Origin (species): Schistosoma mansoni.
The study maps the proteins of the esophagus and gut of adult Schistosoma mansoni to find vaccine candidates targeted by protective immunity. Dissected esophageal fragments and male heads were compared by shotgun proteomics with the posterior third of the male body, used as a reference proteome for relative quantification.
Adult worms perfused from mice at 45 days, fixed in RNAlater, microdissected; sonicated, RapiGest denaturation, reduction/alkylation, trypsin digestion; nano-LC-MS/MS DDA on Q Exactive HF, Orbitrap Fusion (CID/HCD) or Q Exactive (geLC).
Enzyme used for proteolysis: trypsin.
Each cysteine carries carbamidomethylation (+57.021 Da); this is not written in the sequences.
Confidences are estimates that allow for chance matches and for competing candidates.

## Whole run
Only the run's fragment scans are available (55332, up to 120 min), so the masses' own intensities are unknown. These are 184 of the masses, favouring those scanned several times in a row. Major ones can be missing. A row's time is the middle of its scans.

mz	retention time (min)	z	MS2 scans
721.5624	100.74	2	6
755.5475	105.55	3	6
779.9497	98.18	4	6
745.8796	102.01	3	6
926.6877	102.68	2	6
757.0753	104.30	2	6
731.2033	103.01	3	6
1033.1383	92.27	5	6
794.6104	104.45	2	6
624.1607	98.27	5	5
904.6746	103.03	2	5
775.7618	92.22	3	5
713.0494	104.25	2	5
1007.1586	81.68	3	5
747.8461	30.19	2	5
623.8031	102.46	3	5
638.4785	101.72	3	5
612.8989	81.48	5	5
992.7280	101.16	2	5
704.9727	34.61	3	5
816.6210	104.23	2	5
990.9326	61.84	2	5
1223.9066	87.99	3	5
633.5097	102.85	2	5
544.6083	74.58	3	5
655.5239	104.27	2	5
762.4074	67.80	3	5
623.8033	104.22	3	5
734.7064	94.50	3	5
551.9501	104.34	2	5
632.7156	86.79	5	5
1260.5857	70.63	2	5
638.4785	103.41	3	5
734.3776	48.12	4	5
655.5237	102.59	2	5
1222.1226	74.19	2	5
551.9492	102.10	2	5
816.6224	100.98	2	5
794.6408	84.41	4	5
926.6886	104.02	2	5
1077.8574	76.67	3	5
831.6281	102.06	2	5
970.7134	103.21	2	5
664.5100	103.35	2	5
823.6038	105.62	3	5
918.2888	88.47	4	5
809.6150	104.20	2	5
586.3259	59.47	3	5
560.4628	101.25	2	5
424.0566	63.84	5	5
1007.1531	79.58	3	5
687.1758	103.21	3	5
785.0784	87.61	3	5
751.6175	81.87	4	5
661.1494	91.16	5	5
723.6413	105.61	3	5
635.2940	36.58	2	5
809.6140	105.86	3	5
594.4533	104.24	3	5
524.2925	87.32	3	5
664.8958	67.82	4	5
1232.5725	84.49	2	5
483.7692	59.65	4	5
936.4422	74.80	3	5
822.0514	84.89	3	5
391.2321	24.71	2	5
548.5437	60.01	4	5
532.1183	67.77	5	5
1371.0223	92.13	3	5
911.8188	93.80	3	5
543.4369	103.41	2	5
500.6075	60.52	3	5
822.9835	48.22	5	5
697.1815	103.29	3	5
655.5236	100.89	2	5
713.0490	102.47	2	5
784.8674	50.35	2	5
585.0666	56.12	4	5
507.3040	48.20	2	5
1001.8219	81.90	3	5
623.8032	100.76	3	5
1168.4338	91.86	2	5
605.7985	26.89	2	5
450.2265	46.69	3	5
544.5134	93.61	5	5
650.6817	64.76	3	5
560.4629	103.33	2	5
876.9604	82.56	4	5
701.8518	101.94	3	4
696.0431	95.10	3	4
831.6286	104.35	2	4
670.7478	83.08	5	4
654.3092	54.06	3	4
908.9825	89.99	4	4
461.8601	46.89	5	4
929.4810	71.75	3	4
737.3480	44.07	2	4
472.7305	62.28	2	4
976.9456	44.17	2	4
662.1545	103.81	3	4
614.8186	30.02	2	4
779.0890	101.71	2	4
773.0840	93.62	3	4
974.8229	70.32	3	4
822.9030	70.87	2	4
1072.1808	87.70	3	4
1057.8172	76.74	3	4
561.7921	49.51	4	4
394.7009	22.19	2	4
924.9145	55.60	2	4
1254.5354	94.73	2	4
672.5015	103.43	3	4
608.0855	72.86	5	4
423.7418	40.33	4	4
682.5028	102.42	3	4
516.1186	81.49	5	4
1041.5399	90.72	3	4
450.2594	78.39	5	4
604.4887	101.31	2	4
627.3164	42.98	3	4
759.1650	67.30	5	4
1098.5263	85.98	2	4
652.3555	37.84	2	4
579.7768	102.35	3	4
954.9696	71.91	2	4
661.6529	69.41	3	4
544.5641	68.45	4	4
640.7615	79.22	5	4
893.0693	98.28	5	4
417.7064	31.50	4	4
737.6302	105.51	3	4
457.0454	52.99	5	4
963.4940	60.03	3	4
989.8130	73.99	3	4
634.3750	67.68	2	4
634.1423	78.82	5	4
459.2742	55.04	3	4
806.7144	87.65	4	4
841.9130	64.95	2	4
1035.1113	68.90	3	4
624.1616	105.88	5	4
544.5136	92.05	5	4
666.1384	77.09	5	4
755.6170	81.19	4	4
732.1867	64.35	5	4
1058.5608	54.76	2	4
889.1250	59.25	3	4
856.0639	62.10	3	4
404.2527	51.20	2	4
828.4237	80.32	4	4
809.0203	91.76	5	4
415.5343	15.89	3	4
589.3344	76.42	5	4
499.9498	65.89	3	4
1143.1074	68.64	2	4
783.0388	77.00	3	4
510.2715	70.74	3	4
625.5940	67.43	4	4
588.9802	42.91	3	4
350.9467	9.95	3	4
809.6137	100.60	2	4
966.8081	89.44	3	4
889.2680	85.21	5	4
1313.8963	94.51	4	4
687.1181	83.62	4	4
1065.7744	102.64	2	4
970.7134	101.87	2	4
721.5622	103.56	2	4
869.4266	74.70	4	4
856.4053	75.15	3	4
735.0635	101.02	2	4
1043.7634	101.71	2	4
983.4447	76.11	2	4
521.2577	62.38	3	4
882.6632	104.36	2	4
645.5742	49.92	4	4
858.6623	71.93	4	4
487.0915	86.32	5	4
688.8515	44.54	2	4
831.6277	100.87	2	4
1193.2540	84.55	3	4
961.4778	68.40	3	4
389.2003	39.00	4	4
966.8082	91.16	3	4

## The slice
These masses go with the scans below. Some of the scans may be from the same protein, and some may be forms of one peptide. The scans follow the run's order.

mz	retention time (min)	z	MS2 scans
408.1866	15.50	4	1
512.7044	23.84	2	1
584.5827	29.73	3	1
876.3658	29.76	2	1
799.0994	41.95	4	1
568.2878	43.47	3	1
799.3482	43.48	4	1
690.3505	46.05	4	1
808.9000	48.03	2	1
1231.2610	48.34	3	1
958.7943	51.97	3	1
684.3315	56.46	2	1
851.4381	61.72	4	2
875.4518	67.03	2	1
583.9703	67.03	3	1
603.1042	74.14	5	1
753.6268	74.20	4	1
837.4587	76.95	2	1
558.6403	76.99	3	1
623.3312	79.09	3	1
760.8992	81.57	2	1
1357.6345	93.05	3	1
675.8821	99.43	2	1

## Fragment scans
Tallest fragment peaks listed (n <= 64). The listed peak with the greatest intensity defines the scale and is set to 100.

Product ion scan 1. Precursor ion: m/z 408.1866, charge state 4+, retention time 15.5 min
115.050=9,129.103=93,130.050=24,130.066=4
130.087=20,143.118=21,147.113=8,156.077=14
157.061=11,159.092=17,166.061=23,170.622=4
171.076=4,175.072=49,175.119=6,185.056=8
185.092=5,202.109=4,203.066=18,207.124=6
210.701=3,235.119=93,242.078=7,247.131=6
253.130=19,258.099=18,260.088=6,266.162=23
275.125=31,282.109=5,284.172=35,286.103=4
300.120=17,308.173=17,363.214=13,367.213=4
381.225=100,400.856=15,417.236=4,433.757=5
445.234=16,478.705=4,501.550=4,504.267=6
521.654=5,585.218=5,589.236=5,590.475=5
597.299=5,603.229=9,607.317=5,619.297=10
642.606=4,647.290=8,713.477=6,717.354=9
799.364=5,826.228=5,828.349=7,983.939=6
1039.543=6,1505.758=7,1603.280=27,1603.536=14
Explained peaks: 147.113 -> y1, 284.172 -> y2, 381.225 -> y3, 597.299 -> y5, 799.364 -> y7, 203.066 -> b2, 260.088 -> b3, 647.290 -> b6, 129.103 -> y1-H2O, 130.087 -> y1-NH3, 266.162 -> y2-H2O, 363.214 -> y3-H2O, 185.056 -> b2-H2O, 242.078 -> b3-H2O, 175.072 -> a2, 619.297 -> a6, 282.109 -> int. PSD-H2O, 300.120 -> int. PSD, 308.173 -> int. GLH, 445.234 -> int. GLHH, 603.229 -> int. PSDSTD
Proposed peptide: DSGLHHPSDSTDPHK [high, 99%]
From: ANK_REP_REGION domain-containing protein (A0A3Q0KJ74)

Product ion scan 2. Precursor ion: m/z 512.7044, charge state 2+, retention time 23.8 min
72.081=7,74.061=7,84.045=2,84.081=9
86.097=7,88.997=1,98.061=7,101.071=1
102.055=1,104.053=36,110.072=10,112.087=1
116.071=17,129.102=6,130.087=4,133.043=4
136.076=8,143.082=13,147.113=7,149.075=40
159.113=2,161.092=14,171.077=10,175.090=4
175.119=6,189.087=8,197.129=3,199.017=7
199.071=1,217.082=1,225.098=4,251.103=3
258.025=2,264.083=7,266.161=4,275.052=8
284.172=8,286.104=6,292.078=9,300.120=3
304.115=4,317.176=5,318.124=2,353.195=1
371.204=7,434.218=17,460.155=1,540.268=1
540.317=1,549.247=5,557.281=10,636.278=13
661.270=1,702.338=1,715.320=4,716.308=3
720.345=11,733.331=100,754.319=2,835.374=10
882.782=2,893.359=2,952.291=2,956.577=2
Explained peaks: 175.119 -> y1, 434.218 -> y3, 549.247 -> y4, 636.278 -> y5, 733.331 -> y6, 893.359 -> y7, 292.078 -> b2, 318.124 -> y2-NH3, 715.320 -> y6-H2O, 716.308 -> y6-NH3, 264.083 -> a2, 300.120 -> int. PSD, 72.081 -> imm V, 104.053 -> imm M, 112.087 -> imm R-NH3, 133.043 -> imm C(cam)
Proposed peptide: MCPSDVCR [high, 99%]
From: ANK_REP_REGION domain-containing protein (A0A3Q0KJ74)

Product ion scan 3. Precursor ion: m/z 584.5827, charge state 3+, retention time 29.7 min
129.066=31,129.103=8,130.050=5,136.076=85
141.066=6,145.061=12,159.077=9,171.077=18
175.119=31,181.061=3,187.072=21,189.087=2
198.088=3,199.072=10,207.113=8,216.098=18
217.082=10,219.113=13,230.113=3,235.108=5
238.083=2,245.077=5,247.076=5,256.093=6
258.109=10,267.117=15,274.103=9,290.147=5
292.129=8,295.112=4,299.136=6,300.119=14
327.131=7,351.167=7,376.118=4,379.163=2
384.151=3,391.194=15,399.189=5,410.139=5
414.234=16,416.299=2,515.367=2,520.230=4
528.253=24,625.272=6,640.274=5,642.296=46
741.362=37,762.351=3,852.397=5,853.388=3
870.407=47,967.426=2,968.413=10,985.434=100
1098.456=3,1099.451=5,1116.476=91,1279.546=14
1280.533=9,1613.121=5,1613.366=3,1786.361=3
Explained peaks: 175.119 -> y1, 290.147 -> y2, 391.194 -> y3, 528.253 -> y4, 642.296 -> y5, 741.362 -> y6, 870.407 -> y7, 985.434 -> y8, 1116.476 -> y9, 1279.546 -> y10, 640.274 -> y10++, 129.066 -> b2, 258.109 -> b3, 625.272 -> y5-NH3, 852.397 -> y7-H2O, 853.388 -> y7-NH3, 967.426 -> y8-H2O, 968.413 -> y8-NH3, 1098.456 -> y9-H2O, 1099.451 -> y9-NH3, 327.131 -> b4-H2O, 384.151 -> b5-H2O, 230.113 -> a3, 145.061 -> int. SG, 159.077 -> int. GE-CO, 187.072 -> int. GE, 189.087 -> int. ES-CO, 198.088 -> int. SGA-H2O, 199.072 -> int. ES-H2O, 207.113 -> int. AY-CO, 216.098 -> int. SGA, 217.082 -> int. ES, 235.108 -> int. AY, 245.077 -> int. DE, 247.076 -> int. MD, 256.093 -> int. GES-H2O, 267.117 -> int. YM-CO, 274.103 -> int. GES, 292.129 -> int. GAY, 295.112 -> int. YM, 376.118 -> int. MDE, 379.163 -> int. SGAY, 410.139 -> int. YMD, 136.076 -> imm Y
Proposed peptide: AGESGAYMDEVNHTDR [high, 99%]
From: ANK_REP_REGION domain-containing protein (A0A3Q0KJ74)

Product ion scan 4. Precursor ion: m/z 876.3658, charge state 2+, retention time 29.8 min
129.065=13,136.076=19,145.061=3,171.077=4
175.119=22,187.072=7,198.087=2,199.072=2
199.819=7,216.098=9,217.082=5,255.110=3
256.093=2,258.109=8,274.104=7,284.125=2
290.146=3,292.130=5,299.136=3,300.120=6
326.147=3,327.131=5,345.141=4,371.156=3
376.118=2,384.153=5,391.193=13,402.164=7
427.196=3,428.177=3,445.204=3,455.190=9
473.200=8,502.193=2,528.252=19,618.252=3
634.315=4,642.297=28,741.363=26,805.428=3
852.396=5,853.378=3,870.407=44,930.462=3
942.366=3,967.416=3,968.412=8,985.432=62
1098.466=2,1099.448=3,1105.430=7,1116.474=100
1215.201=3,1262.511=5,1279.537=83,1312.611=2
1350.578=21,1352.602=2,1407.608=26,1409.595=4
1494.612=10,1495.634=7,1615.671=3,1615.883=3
The same neutral mass as scan 3, in a different charge state and at about the same time. Shared peaks include scan 3's y3, y4, y5, y6, y7, y8, y9 and y10.
Explained peaks: 175.119 -> y1, 290.146 -> y2, 391.193 -> y3, 528.252 -> y4, 642.297 -> y5, 741.363 -> y6, 870.407 -> y7, 985.432 -> y8, 1116.474 -> y9, 1279.537 -> y10, 1350.578 -> y11, 1407.608 -> y12, 1494.612 -> y13, 129.065 -> b2, 258.109 -> b3, 345.141 -> b4, 402.164 -> b5, 473.200 -> b6, 852.396 -> y7-H2O, 853.378 -> y7-NH3, 967.416 -> y8-H2O, 968.412 -> y8-NH3, 1098.466 -> y9-H2O, 1099.448 -> y9-NH3, 1262.511 -> y10-NH3, 327.131 -> b4-H2O, 384.153 -> b5-H2O, 455.190 -> b6-H2O, 618.252 -> b7-H2O, 445.204 -> a6, 145.061 -> int. SG, 187.072 -> int. GE, 198.087 -> int. SGA-H2O, 199.072 -> int. ES-H2O, 216.098 -> int. SGA, 217.082 -> int. ES, 256.093 -> int. GES-H2O, 274.104 -> int. GES, 292.130 -> int. GAY, 376.118 -> int. MDE, 136.076 -> imm Y
Proposed peptide: AGESGAYMDEVNHTDR [high, 99%]
From: ANK_REP_REGION domain-containing protein (A0A3Q0KJ74)

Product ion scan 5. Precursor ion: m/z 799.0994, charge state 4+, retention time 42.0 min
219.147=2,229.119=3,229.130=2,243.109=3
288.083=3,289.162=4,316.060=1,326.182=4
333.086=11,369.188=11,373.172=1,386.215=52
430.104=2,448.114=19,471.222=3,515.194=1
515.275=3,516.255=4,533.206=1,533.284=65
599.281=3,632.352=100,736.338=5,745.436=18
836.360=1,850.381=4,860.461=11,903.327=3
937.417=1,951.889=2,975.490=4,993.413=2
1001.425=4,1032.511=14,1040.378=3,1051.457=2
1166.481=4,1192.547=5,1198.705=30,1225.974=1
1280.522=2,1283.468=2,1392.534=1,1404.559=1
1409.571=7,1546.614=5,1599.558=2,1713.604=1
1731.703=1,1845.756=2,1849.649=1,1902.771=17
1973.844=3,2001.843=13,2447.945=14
Explained peaks: 289.162 -> y3, 386.215 -> y4, 533.284 -> y5, 632.352 -> y6, 745.436 -> y7, 860.461 -> y8, 975.490 -> y9, 1032.511 -> y10, 1192.547 -> y11, 229.119 -> b2, 471.222 -> b4, 599.281 -> b5, 736.338 -> b6, 850.381 -> b7, 937.417 -> b8, 1051.457 -> b9, 1166.481 -> b10, 1280.522 -> b11, 1409.571 -> b12, 1731.703 -> b16, 1845.756 -> b18, 1902.771 -> b19, 951.889 -> b19++, 2001.843 -> b20, 1001.425 -> b20++, 369.188 -> y4-NH3, 516.255 -> y5-NH3, 1392.534 -> b12-NH3, 1973.844 -> a20, 243.109 -> int. NQ, 288.083 -> int. GDD, 333.086 -> int. CGD, 448.114 -> int. CGDD
Proposed peptide: DLNQQHNSNDNEHGGAGGGVCGDDIVFPGGR [high, 99%]
From: ANK_REP_REGION domain-containing protein (A0A3Q0KJ74)

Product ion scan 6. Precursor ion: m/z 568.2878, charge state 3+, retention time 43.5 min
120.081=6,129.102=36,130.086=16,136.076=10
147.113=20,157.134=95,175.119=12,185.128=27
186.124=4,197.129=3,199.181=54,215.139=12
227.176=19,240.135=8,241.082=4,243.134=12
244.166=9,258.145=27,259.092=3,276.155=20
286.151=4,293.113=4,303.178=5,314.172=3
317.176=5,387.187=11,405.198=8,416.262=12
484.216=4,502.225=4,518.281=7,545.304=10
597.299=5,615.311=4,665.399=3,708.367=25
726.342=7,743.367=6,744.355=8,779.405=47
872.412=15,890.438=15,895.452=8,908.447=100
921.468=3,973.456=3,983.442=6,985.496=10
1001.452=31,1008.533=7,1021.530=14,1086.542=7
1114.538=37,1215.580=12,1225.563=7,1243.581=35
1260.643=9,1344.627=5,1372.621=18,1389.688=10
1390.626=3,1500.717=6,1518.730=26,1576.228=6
Explained peaks: 147.113 -> y1, 276.155 -> y2, 405.198 -> y3, 518.281 -> y4, 1260.643 -> y10, 1389.688 -> y11, 1518.730 -> y12, 185.128 -> b2, 314.172 -> b3, 129.102 -> y1-H2O, 130.086 -> y1-NH3, 258.145 -> y2-H2O, 387.187 -> y3-H2O, 1500.717 -> y12-H2O, 157.134 -> a2, 502.225 -> int. EESR
Proposed peptide: ALEESRIEQELEEK [high, 99%]
From: ANK_REP_REGION domain-containing protein (A0A3Q0KJ74)
Probably co-isolated: LLEAYEIQR (2+), giving 175.119 -> y1, 227.176 -> b2, 303.178 -> y2, 416.262 -> y3, 545.304 -> y4, 708.367 -> y5, 779.405 -> y6, 908.447 -> y7, 1021.530 -> y8

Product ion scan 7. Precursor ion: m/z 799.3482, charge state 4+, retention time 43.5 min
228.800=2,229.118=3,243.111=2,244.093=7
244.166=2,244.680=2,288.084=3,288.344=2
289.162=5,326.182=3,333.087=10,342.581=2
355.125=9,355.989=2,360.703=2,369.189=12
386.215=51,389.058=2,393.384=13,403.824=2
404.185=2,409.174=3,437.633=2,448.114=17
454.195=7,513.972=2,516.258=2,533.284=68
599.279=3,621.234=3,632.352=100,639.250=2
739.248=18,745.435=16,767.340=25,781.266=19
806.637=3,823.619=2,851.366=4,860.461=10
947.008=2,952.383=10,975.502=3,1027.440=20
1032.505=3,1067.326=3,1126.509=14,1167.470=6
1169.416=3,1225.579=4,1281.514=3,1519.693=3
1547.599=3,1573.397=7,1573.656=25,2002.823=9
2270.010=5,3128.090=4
Against scan 5, this peptide measures about 1.00 Da heavier. Shared peaks include that scan's b5, y3, y4, y5, y6, y7, y8 and y10. Shifted by that mass, divided by the ion's charge: scan 5's b7 to 851.366, b10 to 1167.470, b11 to 1281.514, b19++ to 952.383, b20 to 2002.823.
Explained peaks: 289.162 -> y3, 386.215 -> y4, 533.284 -> y5, 632.352 -> y6, 745.435 -> y7, 860.461 -> y8, 1032.505 -> y10, 229.118 -> b2, 599.279 -> b5, 851.366 -> b7, 1167.470 -> b10, 1281.514 -> b11, 1547.599 -> b13, 952.383 -> b19++, 2002.823 -> b20, 369.189 -> y4-NH3, 516.258 -> y5-NH3, 454.195 -> b4-NH3, 243.111 -> int. NQ, 244.093 -> int. NE, 288.084 -> int. GDD, 333.087 -> int. CGD, 448.114 -> int. CGDD
Proposed peptide: DLNQQHN[+0.9840]SNDNEHGGAGGGVCGDDIVFPGGR [fairly high, 85%]; DLNQQHNSN[+0.9840]DNEHGGAGGGVCGDDIVFPGGR [very low, 5%]
Positional isomers that this scan does not fully resolve.
From: ANK_REP_REGION domain-containing protein (A0A3Q0KJ74)

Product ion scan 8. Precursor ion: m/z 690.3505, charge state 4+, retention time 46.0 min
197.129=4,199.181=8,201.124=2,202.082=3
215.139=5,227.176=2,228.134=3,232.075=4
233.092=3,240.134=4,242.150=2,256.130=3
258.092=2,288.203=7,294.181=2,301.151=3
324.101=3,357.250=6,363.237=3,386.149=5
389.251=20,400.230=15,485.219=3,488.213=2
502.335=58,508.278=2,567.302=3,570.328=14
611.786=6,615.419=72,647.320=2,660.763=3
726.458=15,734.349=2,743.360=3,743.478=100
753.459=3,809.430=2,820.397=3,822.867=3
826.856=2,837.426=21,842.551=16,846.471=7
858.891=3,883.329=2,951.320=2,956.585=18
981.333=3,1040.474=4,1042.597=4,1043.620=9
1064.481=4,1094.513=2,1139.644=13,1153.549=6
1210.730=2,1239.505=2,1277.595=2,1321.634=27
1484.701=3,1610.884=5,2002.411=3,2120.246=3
Explained peaks: 288.203 -> y2, 389.251 -> y3, 502.335 -> y4, 615.419 -> y5, 743.478 -> y6, 842.551 -> y7, 956.585 -> y8, 1043.620 -> y9, 837.426 -> b7, 1094.513 -> b9, 611.786 -> b10++, 1321.634 -> b11, 1484.701 -> b12, 822.867 -> b13++, 726.458 -> y6-NH3, 363.237 -> y6-H2O++, 240.134 -> b2-H2O, 820.397 -> b7-NH3, 809.430 -> a7, 197.129 -> int. TI-H2O, 199.181 -> int. II-CO, 202.082 -> int. SN, 215.139 -> int. TI, 227.176 -> int. II, 228.134 -> int. IN, 232.075 -> int. CA, 242.150 -> int. QI, 258.092 -> int. PC, 301.151 -> int. SNV, 324.101 -> int. YC, 386.149 -> int. PCQ, 485.219 -> int. PCQV
Proposed peptide: KETINNHPCQVYCASNVQIITLR [high, 99%]
From: ANK_REP_REGION domain-containing protein (A0A3Q0KJ74)

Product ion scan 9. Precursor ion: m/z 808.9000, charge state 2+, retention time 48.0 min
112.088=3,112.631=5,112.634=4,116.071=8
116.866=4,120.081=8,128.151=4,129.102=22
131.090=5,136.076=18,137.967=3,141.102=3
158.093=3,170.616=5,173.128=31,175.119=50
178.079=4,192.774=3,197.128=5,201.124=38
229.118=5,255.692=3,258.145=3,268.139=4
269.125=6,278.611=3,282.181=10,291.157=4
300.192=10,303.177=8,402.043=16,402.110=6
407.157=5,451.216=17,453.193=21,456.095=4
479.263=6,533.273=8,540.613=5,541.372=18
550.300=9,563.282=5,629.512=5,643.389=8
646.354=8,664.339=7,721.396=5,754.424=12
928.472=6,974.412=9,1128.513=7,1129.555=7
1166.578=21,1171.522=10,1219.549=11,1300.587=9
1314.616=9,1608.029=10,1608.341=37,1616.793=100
Explained peaks: 175.119 -> y1, 303.177 -> y2, 643.389 -> y5, 1166.578 -> y10, 201.124 -> b2, 300.192 -> b3, 451.216 -> b4, 974.412 -> b9, 1314.616 -> b12, 158.093 -> y1-NH3, 754.424 -> y6-H2O, 1300.587 -> y11-NH3, 282.181 -> b3-H2O, 173.128 -> a2, 1616.793 -> precursor, 112.088 -> imm R-NH3, 136.076 -> imm Y
Proposed peptide: SLVEYGSSENLIQR plus a sodium ion in place of a proton (+21.982 Da), site not determined [low, 40%]
From: ANK_REP_REGION domain-containing protein (A0A3Q0KJ74), if the peptide is right

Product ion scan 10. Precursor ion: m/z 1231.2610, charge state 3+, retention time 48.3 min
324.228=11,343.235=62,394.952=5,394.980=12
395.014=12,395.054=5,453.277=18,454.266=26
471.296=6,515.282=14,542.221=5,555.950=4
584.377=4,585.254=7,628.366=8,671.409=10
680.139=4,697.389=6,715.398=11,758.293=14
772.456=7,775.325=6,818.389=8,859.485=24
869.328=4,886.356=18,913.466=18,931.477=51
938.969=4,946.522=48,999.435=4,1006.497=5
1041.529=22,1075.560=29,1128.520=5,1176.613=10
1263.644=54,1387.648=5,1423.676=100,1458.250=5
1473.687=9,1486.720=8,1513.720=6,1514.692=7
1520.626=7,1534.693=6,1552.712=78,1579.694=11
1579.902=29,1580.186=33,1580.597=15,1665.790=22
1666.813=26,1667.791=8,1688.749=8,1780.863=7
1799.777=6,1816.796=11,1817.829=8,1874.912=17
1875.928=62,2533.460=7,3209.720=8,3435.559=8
Explained peaks: 343.235 -> y3, 471.296 -> y4, 584.377 -> y5, 671.409 -> y6, 772.456 -> y7, 859.485 -> y8, 946.522 -> y9, 1075.560 -> y10, 1176.613 -> y11, 1263.644 -> y12, 1423.676 -> y13, 1552.712 -> y14, 1665.790 -> y15, 1875.928 -> y17, 818.389 -> b8, 931.477 -> b9, 1688.749 -> b16, 1816.796 -> b17, 454.266 -> y4-NH3, 1534.693 -> y14-H2O, 585.254 -> b6-H2O, 913.466 -> b9-H2O, 1799.777 -> b17-NH3, 324.228 -> int. PLL, 515.282 -> int. PTTSK, 542.221 -> int. PSDNQ, 628.366 -> int. PTTSKL
Proposed peptide: TDSPTTSKLPSDNQTDQPLLECSTESSTSLQPVK [high, 99%]
From: ANK_REP_REGION domain-containing protein (A0A3Q0KJ74)

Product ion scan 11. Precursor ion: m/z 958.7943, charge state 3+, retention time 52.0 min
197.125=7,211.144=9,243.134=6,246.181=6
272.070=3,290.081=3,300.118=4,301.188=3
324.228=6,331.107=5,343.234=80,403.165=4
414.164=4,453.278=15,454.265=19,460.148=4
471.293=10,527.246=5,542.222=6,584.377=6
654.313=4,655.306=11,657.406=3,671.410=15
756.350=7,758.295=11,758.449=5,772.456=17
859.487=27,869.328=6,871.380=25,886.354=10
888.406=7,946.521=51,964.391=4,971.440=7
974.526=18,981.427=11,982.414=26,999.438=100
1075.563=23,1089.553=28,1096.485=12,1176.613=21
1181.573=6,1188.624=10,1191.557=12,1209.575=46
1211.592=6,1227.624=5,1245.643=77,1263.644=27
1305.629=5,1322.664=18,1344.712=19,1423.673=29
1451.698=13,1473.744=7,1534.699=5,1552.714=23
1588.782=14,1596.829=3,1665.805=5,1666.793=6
Compared with scan 10, this peptide measures about 817.40 Da lighter. Shared peaks include that scan's y8, y9, y10, y11, y12, y13, y14 and y15.
Explained peaks: 246.181 -> y2, 343.234 -> y3, 471.293 -> y4, 584.377 -> y5, 671.410 -> y6, 772.456 -> y7, 859.487 -> y8, 946.521 -> y9, 1075.563 -> y10, 1176.613 -> y11, 1263.644 -> y12, 1423.673 -> y13, 1552.714 -> y14, 1665.805 -> y15, 211.144 -> b2, 527.246 -> b5, 655.306 -> b6, 756.350 -> b7, 871.380 -> b8, 999.438 -> b9, 1096.485 -> b10, 1209.575 -> b11, 1322.664 -> b12, 1451.698 -> b13, 454.265 -> y4-NH3, 1245.643 -> y12-H2O, 1534.699 -> y14-H2O, 981.427 -> b9-H2O, 982.414 -> b9-NH3, 1191.557 -> b11-H2O, 1305.629 -> b12-NH3, 971.440 -> a9, 1181.573 -> a11, 243.134 -> int. LE, 272.070 -> int. EC-H2O, 290.081 -> int. EC, 300.118 -> int. PSD, 324.228 -> int. PLL, 403.165 -> int. LEC, 414.164 -> int. PSDN, 542.222 -> int. PSDNQ
Proposed peptide: LPSDNQTDQPLLECSTESSTSLQPVK [high, 99%]
From: ANK_REP_REGION domain-containing protein (A0A3Q0KJ74)
Probably co-isolated: GTGIDEVGVDSETGNVLVR (2+), giving 657.406 -> y6, 758.449 -> y7, 974.526 -> y9, 1089.553 -> y10, 1188.624 -> y11, 1344.712 -> y13, 1588.782 -> y15

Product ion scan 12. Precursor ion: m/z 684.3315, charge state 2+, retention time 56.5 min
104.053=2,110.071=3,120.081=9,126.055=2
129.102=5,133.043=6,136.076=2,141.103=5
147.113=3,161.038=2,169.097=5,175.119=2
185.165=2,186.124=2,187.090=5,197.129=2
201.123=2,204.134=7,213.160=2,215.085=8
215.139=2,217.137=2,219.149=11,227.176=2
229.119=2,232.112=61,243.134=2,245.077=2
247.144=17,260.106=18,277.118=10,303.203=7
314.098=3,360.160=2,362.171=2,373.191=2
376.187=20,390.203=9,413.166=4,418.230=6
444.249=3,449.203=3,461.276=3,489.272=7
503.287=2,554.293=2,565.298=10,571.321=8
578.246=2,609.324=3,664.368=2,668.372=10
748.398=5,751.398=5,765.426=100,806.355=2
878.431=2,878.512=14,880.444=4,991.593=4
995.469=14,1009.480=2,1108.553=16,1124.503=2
Explained peaks: 147.113 -> y1, 204.134 -> y2, 303.203 -> y3, 418.230 -> y4, 565.298 -> y5, 664.368 -> y6, 751.398 -> y7, 880.444 -> y8, 995.469 -> y9, 1108.553 -> y10, 260.106 -> b2, 373.191 -> b3, 129.102 -> y1-H2O, 186.124 -> y2-H2O, 133.043 -> a1, 232.112 -> a2, 362.171 -> int. VFD, 449.203 -> int. SVFD, 120.081 -> imm F
Proposed peptide: CVIDESVFDVGK [high, 99%]
From: ANK_REP_REGION domain-containing protein (A0A3Q0KJ74)
Probably co-isolated: VFEILPPPPTTR (2+), giving 175.119 -> y1, 247.144 -> b2, 376.187 -> b3, 489.272 -> b4, 571.321 -> y5, 668.372 -> y6, 765.426 -> y7, 878.512 -> y8, 991.593 -> y9

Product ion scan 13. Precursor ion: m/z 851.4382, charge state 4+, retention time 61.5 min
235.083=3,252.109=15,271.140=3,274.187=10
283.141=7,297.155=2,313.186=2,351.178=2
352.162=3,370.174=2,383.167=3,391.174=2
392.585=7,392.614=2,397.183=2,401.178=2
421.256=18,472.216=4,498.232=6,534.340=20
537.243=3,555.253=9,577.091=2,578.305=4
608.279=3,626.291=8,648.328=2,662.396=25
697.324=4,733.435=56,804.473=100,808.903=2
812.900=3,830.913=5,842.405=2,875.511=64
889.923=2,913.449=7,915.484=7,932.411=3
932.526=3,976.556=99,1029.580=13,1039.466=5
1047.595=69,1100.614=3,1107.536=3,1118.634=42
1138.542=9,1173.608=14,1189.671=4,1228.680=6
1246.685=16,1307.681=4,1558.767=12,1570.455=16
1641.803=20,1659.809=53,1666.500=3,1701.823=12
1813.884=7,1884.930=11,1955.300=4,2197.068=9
Explained peaks: 274.187 -> y2, 421.256 -> y3, 534.340 -> y4, 662.396 -> y5, 733.435 -> y6, 804.473 -> y7, 875.511 -> y8, 976.556 -> y9, 1047.595 -> y10, 1118.634 -> y11, 1189.671 -> y12, 1246.685 -> y13, 252.109 -> b2, 351.178 -> b3, 578.305 -> b5, 1173.608 -> b10, 1558.767 -> b14, 1659.809 -> b15, 1813.884 -> b17, 1884.930 -> b18, 1107.536 -> b23++, 1029.580 -> y10-H2O, 1100.614 -> y11-H2O, 1228.680 -> y13-H2O, 235.083 -> b2-NH3, 1641.803 -> b15-H2O, 271.140 -> int. AAQ, 283.141 -> int. PGAG, 313.186 -> int. AQL, 370.174 -> int. NTPG
Proposed peptide: HNVNLLNRPDGVDNTPGAGSGAGAAATAAAQLFVR [high, 99%]
From: ANK_REP_REGION domain-containing protein (A0A3Q0KJ74)

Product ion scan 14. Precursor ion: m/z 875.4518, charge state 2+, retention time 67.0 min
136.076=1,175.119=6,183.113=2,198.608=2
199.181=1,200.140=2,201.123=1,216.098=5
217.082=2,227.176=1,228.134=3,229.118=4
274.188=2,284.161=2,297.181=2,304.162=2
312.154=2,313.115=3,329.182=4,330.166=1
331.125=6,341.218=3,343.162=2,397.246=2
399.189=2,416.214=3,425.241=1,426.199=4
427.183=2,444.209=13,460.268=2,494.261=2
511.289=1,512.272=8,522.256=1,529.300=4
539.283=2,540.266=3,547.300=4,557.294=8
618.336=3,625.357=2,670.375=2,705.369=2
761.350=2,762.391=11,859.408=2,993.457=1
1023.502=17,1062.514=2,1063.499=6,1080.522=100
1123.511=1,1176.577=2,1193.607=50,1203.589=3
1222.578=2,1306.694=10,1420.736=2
Explained peaks: 175.119 -> y1, 274.188 -> y2, 460.268 -> y3, 547.300 -> y4, 618.336 -> y5, 705.369 -> y6, 762.391 -> y7, 1023.502 -> y9, 1080.522 -> y10, 1193.607 -> y11, 1306.694 -> y12, 1420.736 -> y13, 229.118 -> b2, 330.166 -> b3, 444.209 -> b4, 557.294 -> b5, 670.375 -> b6, 859.408 -> y8-NH3, 1062.514 -> y10-H2O, 1063.499 -> y10-NH3, 1176.577 -> y11-NH3, 312.154 -> b3-H2O, 426.199 -> b4-H2O, 427.183 -> b4-NH3, 539.283 -> b5-H2O, 540.266 -> b5-NH3, 201.123 -> a2, 416.214 -> a4, 529.300 -> a5, 199.181 -> int. LL-CO, 200.140 -> int. NL-CO, 216.098 -> int. TN, 217.082 -> int. DT, 227.176 -> int. LL, 228.134 -> int. NL, 313.115 -> int. DTN-H2O, 329.182 -> int. TNL, 331.125 -> int. DTN, 341.218 -> int. NLL
Proposed peptide: IDTNLLGFNGSASWVR [high, 99%]
From: ANK_REP_REGION domain-containing protein (A0A3Q0KJ74)

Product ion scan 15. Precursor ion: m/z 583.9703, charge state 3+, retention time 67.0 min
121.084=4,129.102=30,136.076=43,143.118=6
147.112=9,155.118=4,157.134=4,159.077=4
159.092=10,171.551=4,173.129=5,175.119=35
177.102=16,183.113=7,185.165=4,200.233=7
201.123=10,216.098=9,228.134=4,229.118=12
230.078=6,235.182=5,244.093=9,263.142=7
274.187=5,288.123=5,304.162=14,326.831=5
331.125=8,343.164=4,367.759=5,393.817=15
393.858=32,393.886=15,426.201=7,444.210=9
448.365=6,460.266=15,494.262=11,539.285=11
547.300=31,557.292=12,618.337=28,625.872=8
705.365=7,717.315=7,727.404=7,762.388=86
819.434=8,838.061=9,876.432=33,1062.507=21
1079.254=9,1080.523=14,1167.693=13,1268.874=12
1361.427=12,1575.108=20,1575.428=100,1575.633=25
The same neutral mass as scan 14, in a different charge state and at about the same time. Shared peaks include scan 14's y1, y2, y3, y4, y5, y6, y7 and y10.
Explained peaks: 175.119 -> y1, 274.187 -> y2, 460.266 -> y3, 547.300 -> y4, 618.337 -> y5, 705.365 -> y6, 762.388 -> y7, 876.432 -> y8, 1080.523 -> y10, 229.118 -> b2, 444.210 -> b4, 557.292 -> b5, 727.404 -> b7, 1062.507 -> y10-H2O, 426.201 -> b4-H2O, 539.285 -> b5-H2O, 201.123 -> a2, 159.077 -> int. SA, 216.098 -> int. TN, 228.134 -> int. NL, 331.125 -> int. DTN, 159.092 -> imm W
Proposed peptide: IDTNLLGFNGSASWVR [high, 99%]
From: ANK_REP_REGION domain-containing protein (A0A3Q0KJ74)

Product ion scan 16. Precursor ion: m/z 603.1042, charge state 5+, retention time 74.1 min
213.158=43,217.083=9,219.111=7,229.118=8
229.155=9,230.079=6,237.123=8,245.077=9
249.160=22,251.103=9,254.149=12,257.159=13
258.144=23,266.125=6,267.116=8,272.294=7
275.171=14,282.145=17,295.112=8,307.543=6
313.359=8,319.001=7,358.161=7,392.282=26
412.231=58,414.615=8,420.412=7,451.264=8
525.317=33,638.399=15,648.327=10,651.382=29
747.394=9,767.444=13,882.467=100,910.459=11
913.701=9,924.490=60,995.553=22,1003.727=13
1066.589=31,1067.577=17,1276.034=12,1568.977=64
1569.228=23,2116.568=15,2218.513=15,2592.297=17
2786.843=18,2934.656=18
Explained peaks: 275.171 -> y2, 412.231 -> y3, 525.317 -> y4, 638.399 -> y5, 767.444 -> y6, 882.467 -> y7, 995.553 -> y8, 1066.589 -> y9, 213.158 -> b2, 257.159 -> y2-H2O, 258.144 -> y2-NH3, 358.161 -> int. LDE, 648.327 -> int. PLHYH, 747.394 -> int. PLHYHV
Proposed peptide: VLYPLHYHVWNNDYMALDELLHQK [fairly high, 90%]
From: ANK_REP_REGION domain-containing protein (A0A3Q0KJ74)

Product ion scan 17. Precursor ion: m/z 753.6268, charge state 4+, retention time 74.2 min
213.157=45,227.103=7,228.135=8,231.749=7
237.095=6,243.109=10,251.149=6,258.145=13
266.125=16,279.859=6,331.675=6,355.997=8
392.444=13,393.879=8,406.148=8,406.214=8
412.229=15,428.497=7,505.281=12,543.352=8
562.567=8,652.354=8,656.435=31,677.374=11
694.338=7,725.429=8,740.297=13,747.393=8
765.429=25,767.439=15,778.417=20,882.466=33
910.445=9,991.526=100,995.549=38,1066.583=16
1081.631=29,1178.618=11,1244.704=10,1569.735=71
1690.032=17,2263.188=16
The same neutral mass as scan 16, in a different charge state and at about the same time. Recurring here: that scan's b2, y3, y6, y7, y8 and y9.
Explained peaks: 412.229 -> y3, 767.439 -> y6, 882.466 -> y7, 995.549 -> y8, 1066.583 -> y9, 213.157 -> b2, 258.145 -> y2-NH3, 747.393 -> int. PLHYHV
Proposed peptide: VLYPLHYHVWNNDYMALDELLHQK [fairly high, 90%]
From: ANK_REP_REGION domain-containing protein (A0A3Q0KJ74)

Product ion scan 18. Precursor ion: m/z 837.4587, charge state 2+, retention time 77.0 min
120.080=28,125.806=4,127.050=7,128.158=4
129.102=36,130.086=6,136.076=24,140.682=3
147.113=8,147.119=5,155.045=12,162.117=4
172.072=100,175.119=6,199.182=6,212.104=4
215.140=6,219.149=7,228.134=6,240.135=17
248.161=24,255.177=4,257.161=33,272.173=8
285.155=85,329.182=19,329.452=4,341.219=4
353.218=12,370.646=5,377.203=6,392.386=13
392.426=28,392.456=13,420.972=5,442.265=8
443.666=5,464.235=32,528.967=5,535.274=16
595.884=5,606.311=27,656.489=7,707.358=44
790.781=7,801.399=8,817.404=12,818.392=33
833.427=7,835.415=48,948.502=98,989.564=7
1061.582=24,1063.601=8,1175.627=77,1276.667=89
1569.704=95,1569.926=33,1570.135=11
Explained peaks: 147.113 -> y1, 248.161 -> y2, 377.203 -> y3, 464.235 -> y4, 535.274 -> y5, 606.311 -> y6, 707.358 -> y7, 835.415 -> y8, 948.502 -> y9, 1061.582 -> y10, 1175.627 -> y11, 1276.667 -> y12, 172.072 -> b2, 285.155 -> b3, 129.102 -> y1-H2O, 130.086 -> y1-NH3, 817.404 -> y8-H2O, 818.392 -> y8-NH3, 155.045 -> b2-NH3, 257.161 -> a3, 215.140 -> int. LT, 228.134 -> int. NL, 329.182 -> int. LTN, 341.219 -> int. NLL, 442.265 -> int. NLLT
Proposed peptide: GNLLTNLLQTAASETK [high, 99%]
From: ANK_REP_REGION domain-containing protein (A0A3Q0KJ74)

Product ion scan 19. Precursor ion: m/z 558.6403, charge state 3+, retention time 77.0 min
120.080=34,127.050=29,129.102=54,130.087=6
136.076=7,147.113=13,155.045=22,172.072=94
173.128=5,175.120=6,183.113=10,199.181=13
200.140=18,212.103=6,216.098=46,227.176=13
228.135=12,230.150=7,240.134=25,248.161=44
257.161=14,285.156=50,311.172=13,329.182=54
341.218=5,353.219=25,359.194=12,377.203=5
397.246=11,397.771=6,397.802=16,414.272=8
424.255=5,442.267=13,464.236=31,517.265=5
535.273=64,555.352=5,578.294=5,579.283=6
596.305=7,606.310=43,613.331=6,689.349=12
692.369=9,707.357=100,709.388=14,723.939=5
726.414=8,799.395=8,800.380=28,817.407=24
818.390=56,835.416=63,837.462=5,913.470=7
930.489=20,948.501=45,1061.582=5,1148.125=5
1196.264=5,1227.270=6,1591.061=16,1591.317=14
Same neutral mass as scan 18, in a different charge state and at about the same time. Shared peaks include that scan's y3, y4, y5, y6, y7, y8, y9 and y10.
Explained peaks: 147.113 -> y1, 248.161 -> y2, 377.203 -> y3, 464.236 -> y4, 535.273 -> y5, 606.310 -> y6, 707.357 -> y7, 835.416 -> y8, 948.501 -> y9, 1061.582 -> y10, 172.072 -> b2, 285.156 -> b3, 613.331 -> b6, 726.414 -> b7, 129.102 -> y1-H2O, 130.087 -> y1-NH3, 230.150 -> y2-H2O, 359.194 -> y3-H2O, 517.265 -> y5-H2O, 689.349 -> y7-H2O, 817.407 -> y8-H2O, 818.390 -> y8-NH3, 930.489 -> y9-H2O, 155.045 -> b2-NH3, 596.305 -> b6-NH3, 709.388 -> b7-NH3, 257.161 -> a3, 837.462 -> precursor++, 199.181 -> int. LL-CO, 200.140 -> int. NL-CO, 216.098 -> int. TN, 227.176 -> int. LL, 228.135 -> int. NL, 311.172 -> int. LTN-H2O, 329.182 -> int. LTN, 341.218 -> int. NLL, 442.267 -> int. NLLT
Proposed peptide: GNLLTNLLQTAASETK [high, 99%]
From: ANK_REP_REGION domain-containing protein (A0A3Q0KJ74)

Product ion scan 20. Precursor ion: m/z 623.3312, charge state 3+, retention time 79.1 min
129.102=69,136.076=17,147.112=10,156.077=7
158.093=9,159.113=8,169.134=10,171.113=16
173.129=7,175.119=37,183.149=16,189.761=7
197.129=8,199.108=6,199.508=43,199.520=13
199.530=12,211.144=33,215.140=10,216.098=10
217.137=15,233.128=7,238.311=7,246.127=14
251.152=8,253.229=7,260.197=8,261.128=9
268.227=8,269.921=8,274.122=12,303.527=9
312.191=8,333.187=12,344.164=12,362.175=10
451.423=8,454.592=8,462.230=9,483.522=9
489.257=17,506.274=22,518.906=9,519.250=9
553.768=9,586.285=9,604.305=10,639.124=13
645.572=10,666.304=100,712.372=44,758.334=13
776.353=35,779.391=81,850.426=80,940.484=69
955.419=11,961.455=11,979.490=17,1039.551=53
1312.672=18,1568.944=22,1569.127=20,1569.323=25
Explained peaks: 175.119 -> y1, 333.187 -> y3, 462.230 -> y4, 712.372 -> y6, 940.484 -> y8, 1039.551 -> y9, 1312.672 -> y11, 199.108 -> b2, 312.191 -> b3, 158.093 -> y1-NH3, 171.113 -> a2
Proposed peptide: TPLMLCIVLDHLESAR [high, 99%]
From: ANK_REP_REGION domain-containing protein (A0A3Q0KJ74)

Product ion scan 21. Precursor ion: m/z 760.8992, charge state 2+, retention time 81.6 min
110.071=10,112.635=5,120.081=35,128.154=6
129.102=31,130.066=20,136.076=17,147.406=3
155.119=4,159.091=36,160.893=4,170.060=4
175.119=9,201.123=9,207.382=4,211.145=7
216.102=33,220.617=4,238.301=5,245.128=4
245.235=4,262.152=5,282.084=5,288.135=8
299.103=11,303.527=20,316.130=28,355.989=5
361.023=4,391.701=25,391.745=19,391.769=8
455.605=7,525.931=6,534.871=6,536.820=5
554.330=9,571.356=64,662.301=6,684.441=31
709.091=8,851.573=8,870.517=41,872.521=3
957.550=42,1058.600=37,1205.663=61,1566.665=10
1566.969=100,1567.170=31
Explained peaks: 175.119 -> y1, 262.152 -> y2, 571.356 -> y5, 684.441 -> y6, 870.517 -> y7, 957.550 -> y8, 1058.600 -> y9, 1205.663 -> y10, 316.130 -> b2, 245.128 -> y2-NH3, 554.330 -> y5-NH3, 288.135 -> a2, 211.145 -> int. LP, 120.081 -> imm F, 159.091 -> imm W
Proposed peptide: WEFTSWLPLVSR [high, 99%]
From: ANK_REP_REGION domain-containing protein (A0A3Q0KJ74)

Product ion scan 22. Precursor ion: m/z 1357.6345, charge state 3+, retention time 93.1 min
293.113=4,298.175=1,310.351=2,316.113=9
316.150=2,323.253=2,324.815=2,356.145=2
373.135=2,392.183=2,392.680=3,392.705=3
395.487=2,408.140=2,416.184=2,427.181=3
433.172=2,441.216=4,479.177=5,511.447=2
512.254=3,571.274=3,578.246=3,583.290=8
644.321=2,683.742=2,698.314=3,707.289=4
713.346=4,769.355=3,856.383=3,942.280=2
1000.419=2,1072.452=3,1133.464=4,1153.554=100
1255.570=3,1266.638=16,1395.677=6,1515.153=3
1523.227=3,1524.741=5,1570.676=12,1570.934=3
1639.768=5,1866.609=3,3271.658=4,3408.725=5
Explained peaks: 441.216 -> y3, 512.254 -> y4, 583.290 -> y5, 698.314 -> y6, 769.355 -> y7, 856.383 -> y8, 1153.554 -> y11, 1266.638 -> y12, 1395.677 -> y13, 316.113 -> b3, 479.177 -> b4, 578.246 -> b5, 707.289 -> b6, 1133.464 -> b10, 293.113 -> int. EY, 298.175 -> int. PVT, 316.150 -> int. SLD, 356.145 -> int. EPE, 373.135 -> int. DGAE, 392.183 -> int. EYV, 408.140 -> int. DEY, 427.181 -> int. PEEA, 571.274 -> int. PVTSAD
Proposed peptide: ADEYVEPEEAWMQQAIAASLSLDGAEIPVTSADAAYMK [fairly high, 90%]
From: ANK_REP_REGION domain-containing protein (A0A3Q0KJ74)

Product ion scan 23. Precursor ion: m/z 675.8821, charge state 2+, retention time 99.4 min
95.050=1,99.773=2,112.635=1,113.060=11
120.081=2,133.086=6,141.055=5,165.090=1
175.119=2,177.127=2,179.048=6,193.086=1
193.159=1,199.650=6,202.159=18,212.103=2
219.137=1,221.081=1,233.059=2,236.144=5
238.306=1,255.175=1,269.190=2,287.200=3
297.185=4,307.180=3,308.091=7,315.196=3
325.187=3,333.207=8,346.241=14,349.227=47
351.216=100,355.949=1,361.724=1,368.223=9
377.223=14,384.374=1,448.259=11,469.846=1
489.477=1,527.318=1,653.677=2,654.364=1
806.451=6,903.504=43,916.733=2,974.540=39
Explained peaks: 175.119 -> y1, 974.540 -> y7, 377.223 -> b3, 448.259 -> b4, 903.504 -> b7, 349.227 -> a3, 120.081 -> imm F
Proposed peptide: TFKARLWICR [low, 45%]
From: ANK_REP_REGION domain-containing protein (A0A3Q0KJ74), if the peptide is right

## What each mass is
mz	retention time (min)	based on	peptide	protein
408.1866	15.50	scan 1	DSGLHHPSDSTDPHK	ANK_REP_REGION domain-containing protein (A0A3Q0KJ74)
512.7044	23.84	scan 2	MCPSDVCR	ANK_REP_REGION domain-containing protein (A0A3Q0KJ74)
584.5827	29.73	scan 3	AGESGAYMDEVNHTDR	ANK_REP_REGION domain-containing protein (A0A3Q0KJ74)
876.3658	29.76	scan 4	AGESGAYMDEVNHTDR	ANK_REP_REGION domain-containing protein (A0A3Q0KJ74)
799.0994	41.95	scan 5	DLNQQHNSNDNEHGGAGGGVCGDDIVFPGGR	ANK_REP_REGION domain-containing protein (A0A3Q0KJ74)
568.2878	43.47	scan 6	ALEESRIEQELEEK	ANK_REP_REGION domain-containing protein (A0A3Q0KJ74)
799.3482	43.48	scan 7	DLNQQHN[+0.9840]SNDNEHGGAGGGVCGDDIVFPGGR (site uncertain)	ANK_REP_REGION domain-containing protein (A0A3Q0KJ74)
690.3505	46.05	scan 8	KETINNHPCQVYCASNVQIITLR	ANK_REP_REGION domain-containing protein (A0A3Q0KJ74)
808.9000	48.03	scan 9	SLVEYGSSENLIQR with a sodium ion in place of a proton (+21.982 Da) (unlocalised) (only a guess)	ANK_REP_REGION domain-containing protein (A0A3Q0KJ74), if the peptide is right
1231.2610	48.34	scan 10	TDSPTTSKLPSDNQTDQPLLECSTESSTSLQPVK	ANK_REP_REGION domain-containing protein (A0A3Q0KJ74)
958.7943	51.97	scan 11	LPSDNQTDQPLLECSTESSTSLQPVK	ANK_REP_REGION domain-containing protein (A0A3Q0KJ74)
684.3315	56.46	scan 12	CVIDESVFDVGK	ANK_REP_REGION domain-containing protein (A0A3Q0KJ74)
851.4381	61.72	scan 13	HNVNLLNRPDGVDNTPGAGSGAGAAATAAAQLFVR	ANK_REP_REGION domain-containing protein (A0A3Q0KJ74)
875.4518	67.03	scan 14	IDTNLLGFNGSASWVR	ANK_REP_REGION domain-containing protein (A0A3Q0KJ74)
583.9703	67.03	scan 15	IDTNLLGFNGSASWVR	ANK_REP_REGION domain-containing protein (A0A3Q0KJ74)
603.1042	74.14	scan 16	VLYPLHYHVWNNDYMALDELLHQK	ANK_REP_REGION domain-containing protein (A0A3Q0KJ74)
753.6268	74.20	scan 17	VLYPLHYHVWNNDYMALDELLHQK	ANK_REP_REGION domain-containing protein (A0A3Q0KJ74)
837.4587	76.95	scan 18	GNLLTNLLQTAASETK	ANK_REP_REGION domain-containing protein (A0A3Q0KJ74)
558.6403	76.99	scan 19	GNLLTNLLQTAASETK	ANK_REP_REGION domain-containing protein (A0A3Q0KJ74)
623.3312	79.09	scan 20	TPLMLCIVLDHLESAR	ANK_REP_REGION domain-containing protein (A0A3Q0KJ74)
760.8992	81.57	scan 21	WEFTSWLPLVSR	ANK_REP_REGION domain-containing protein (A0A3Q0KJ74)
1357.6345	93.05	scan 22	ADEYVEPEEAWMQQAIAASLSLDGAEIPVTSADAAYMK	ANK_REP_REGION domain-containing protein (A0A3Q0KJ74)
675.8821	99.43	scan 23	TFKARLWICR (only a guess)	ANK_REP_REGION domain-containing protein (A0A3Q0KJ74), if the peptide is right

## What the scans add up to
- Scans 1, 2, 3, 4, 5, 6, 7, 8, 10, 11, 12, 13, 14, 15, 16, 17, 18, 19, 20, 21 and 22: 16 peptides of ANK_REP_REGION domain-containing protein (A0A3Q0KJ74). These scans cover residues 8-31, 44-59, 129-148, 158-173, 182-197, 202-236, 278-300, 312-358, 496-510, 512-557 and 614-665 of its 685 residues. Scans 9 and 23 may belong here too.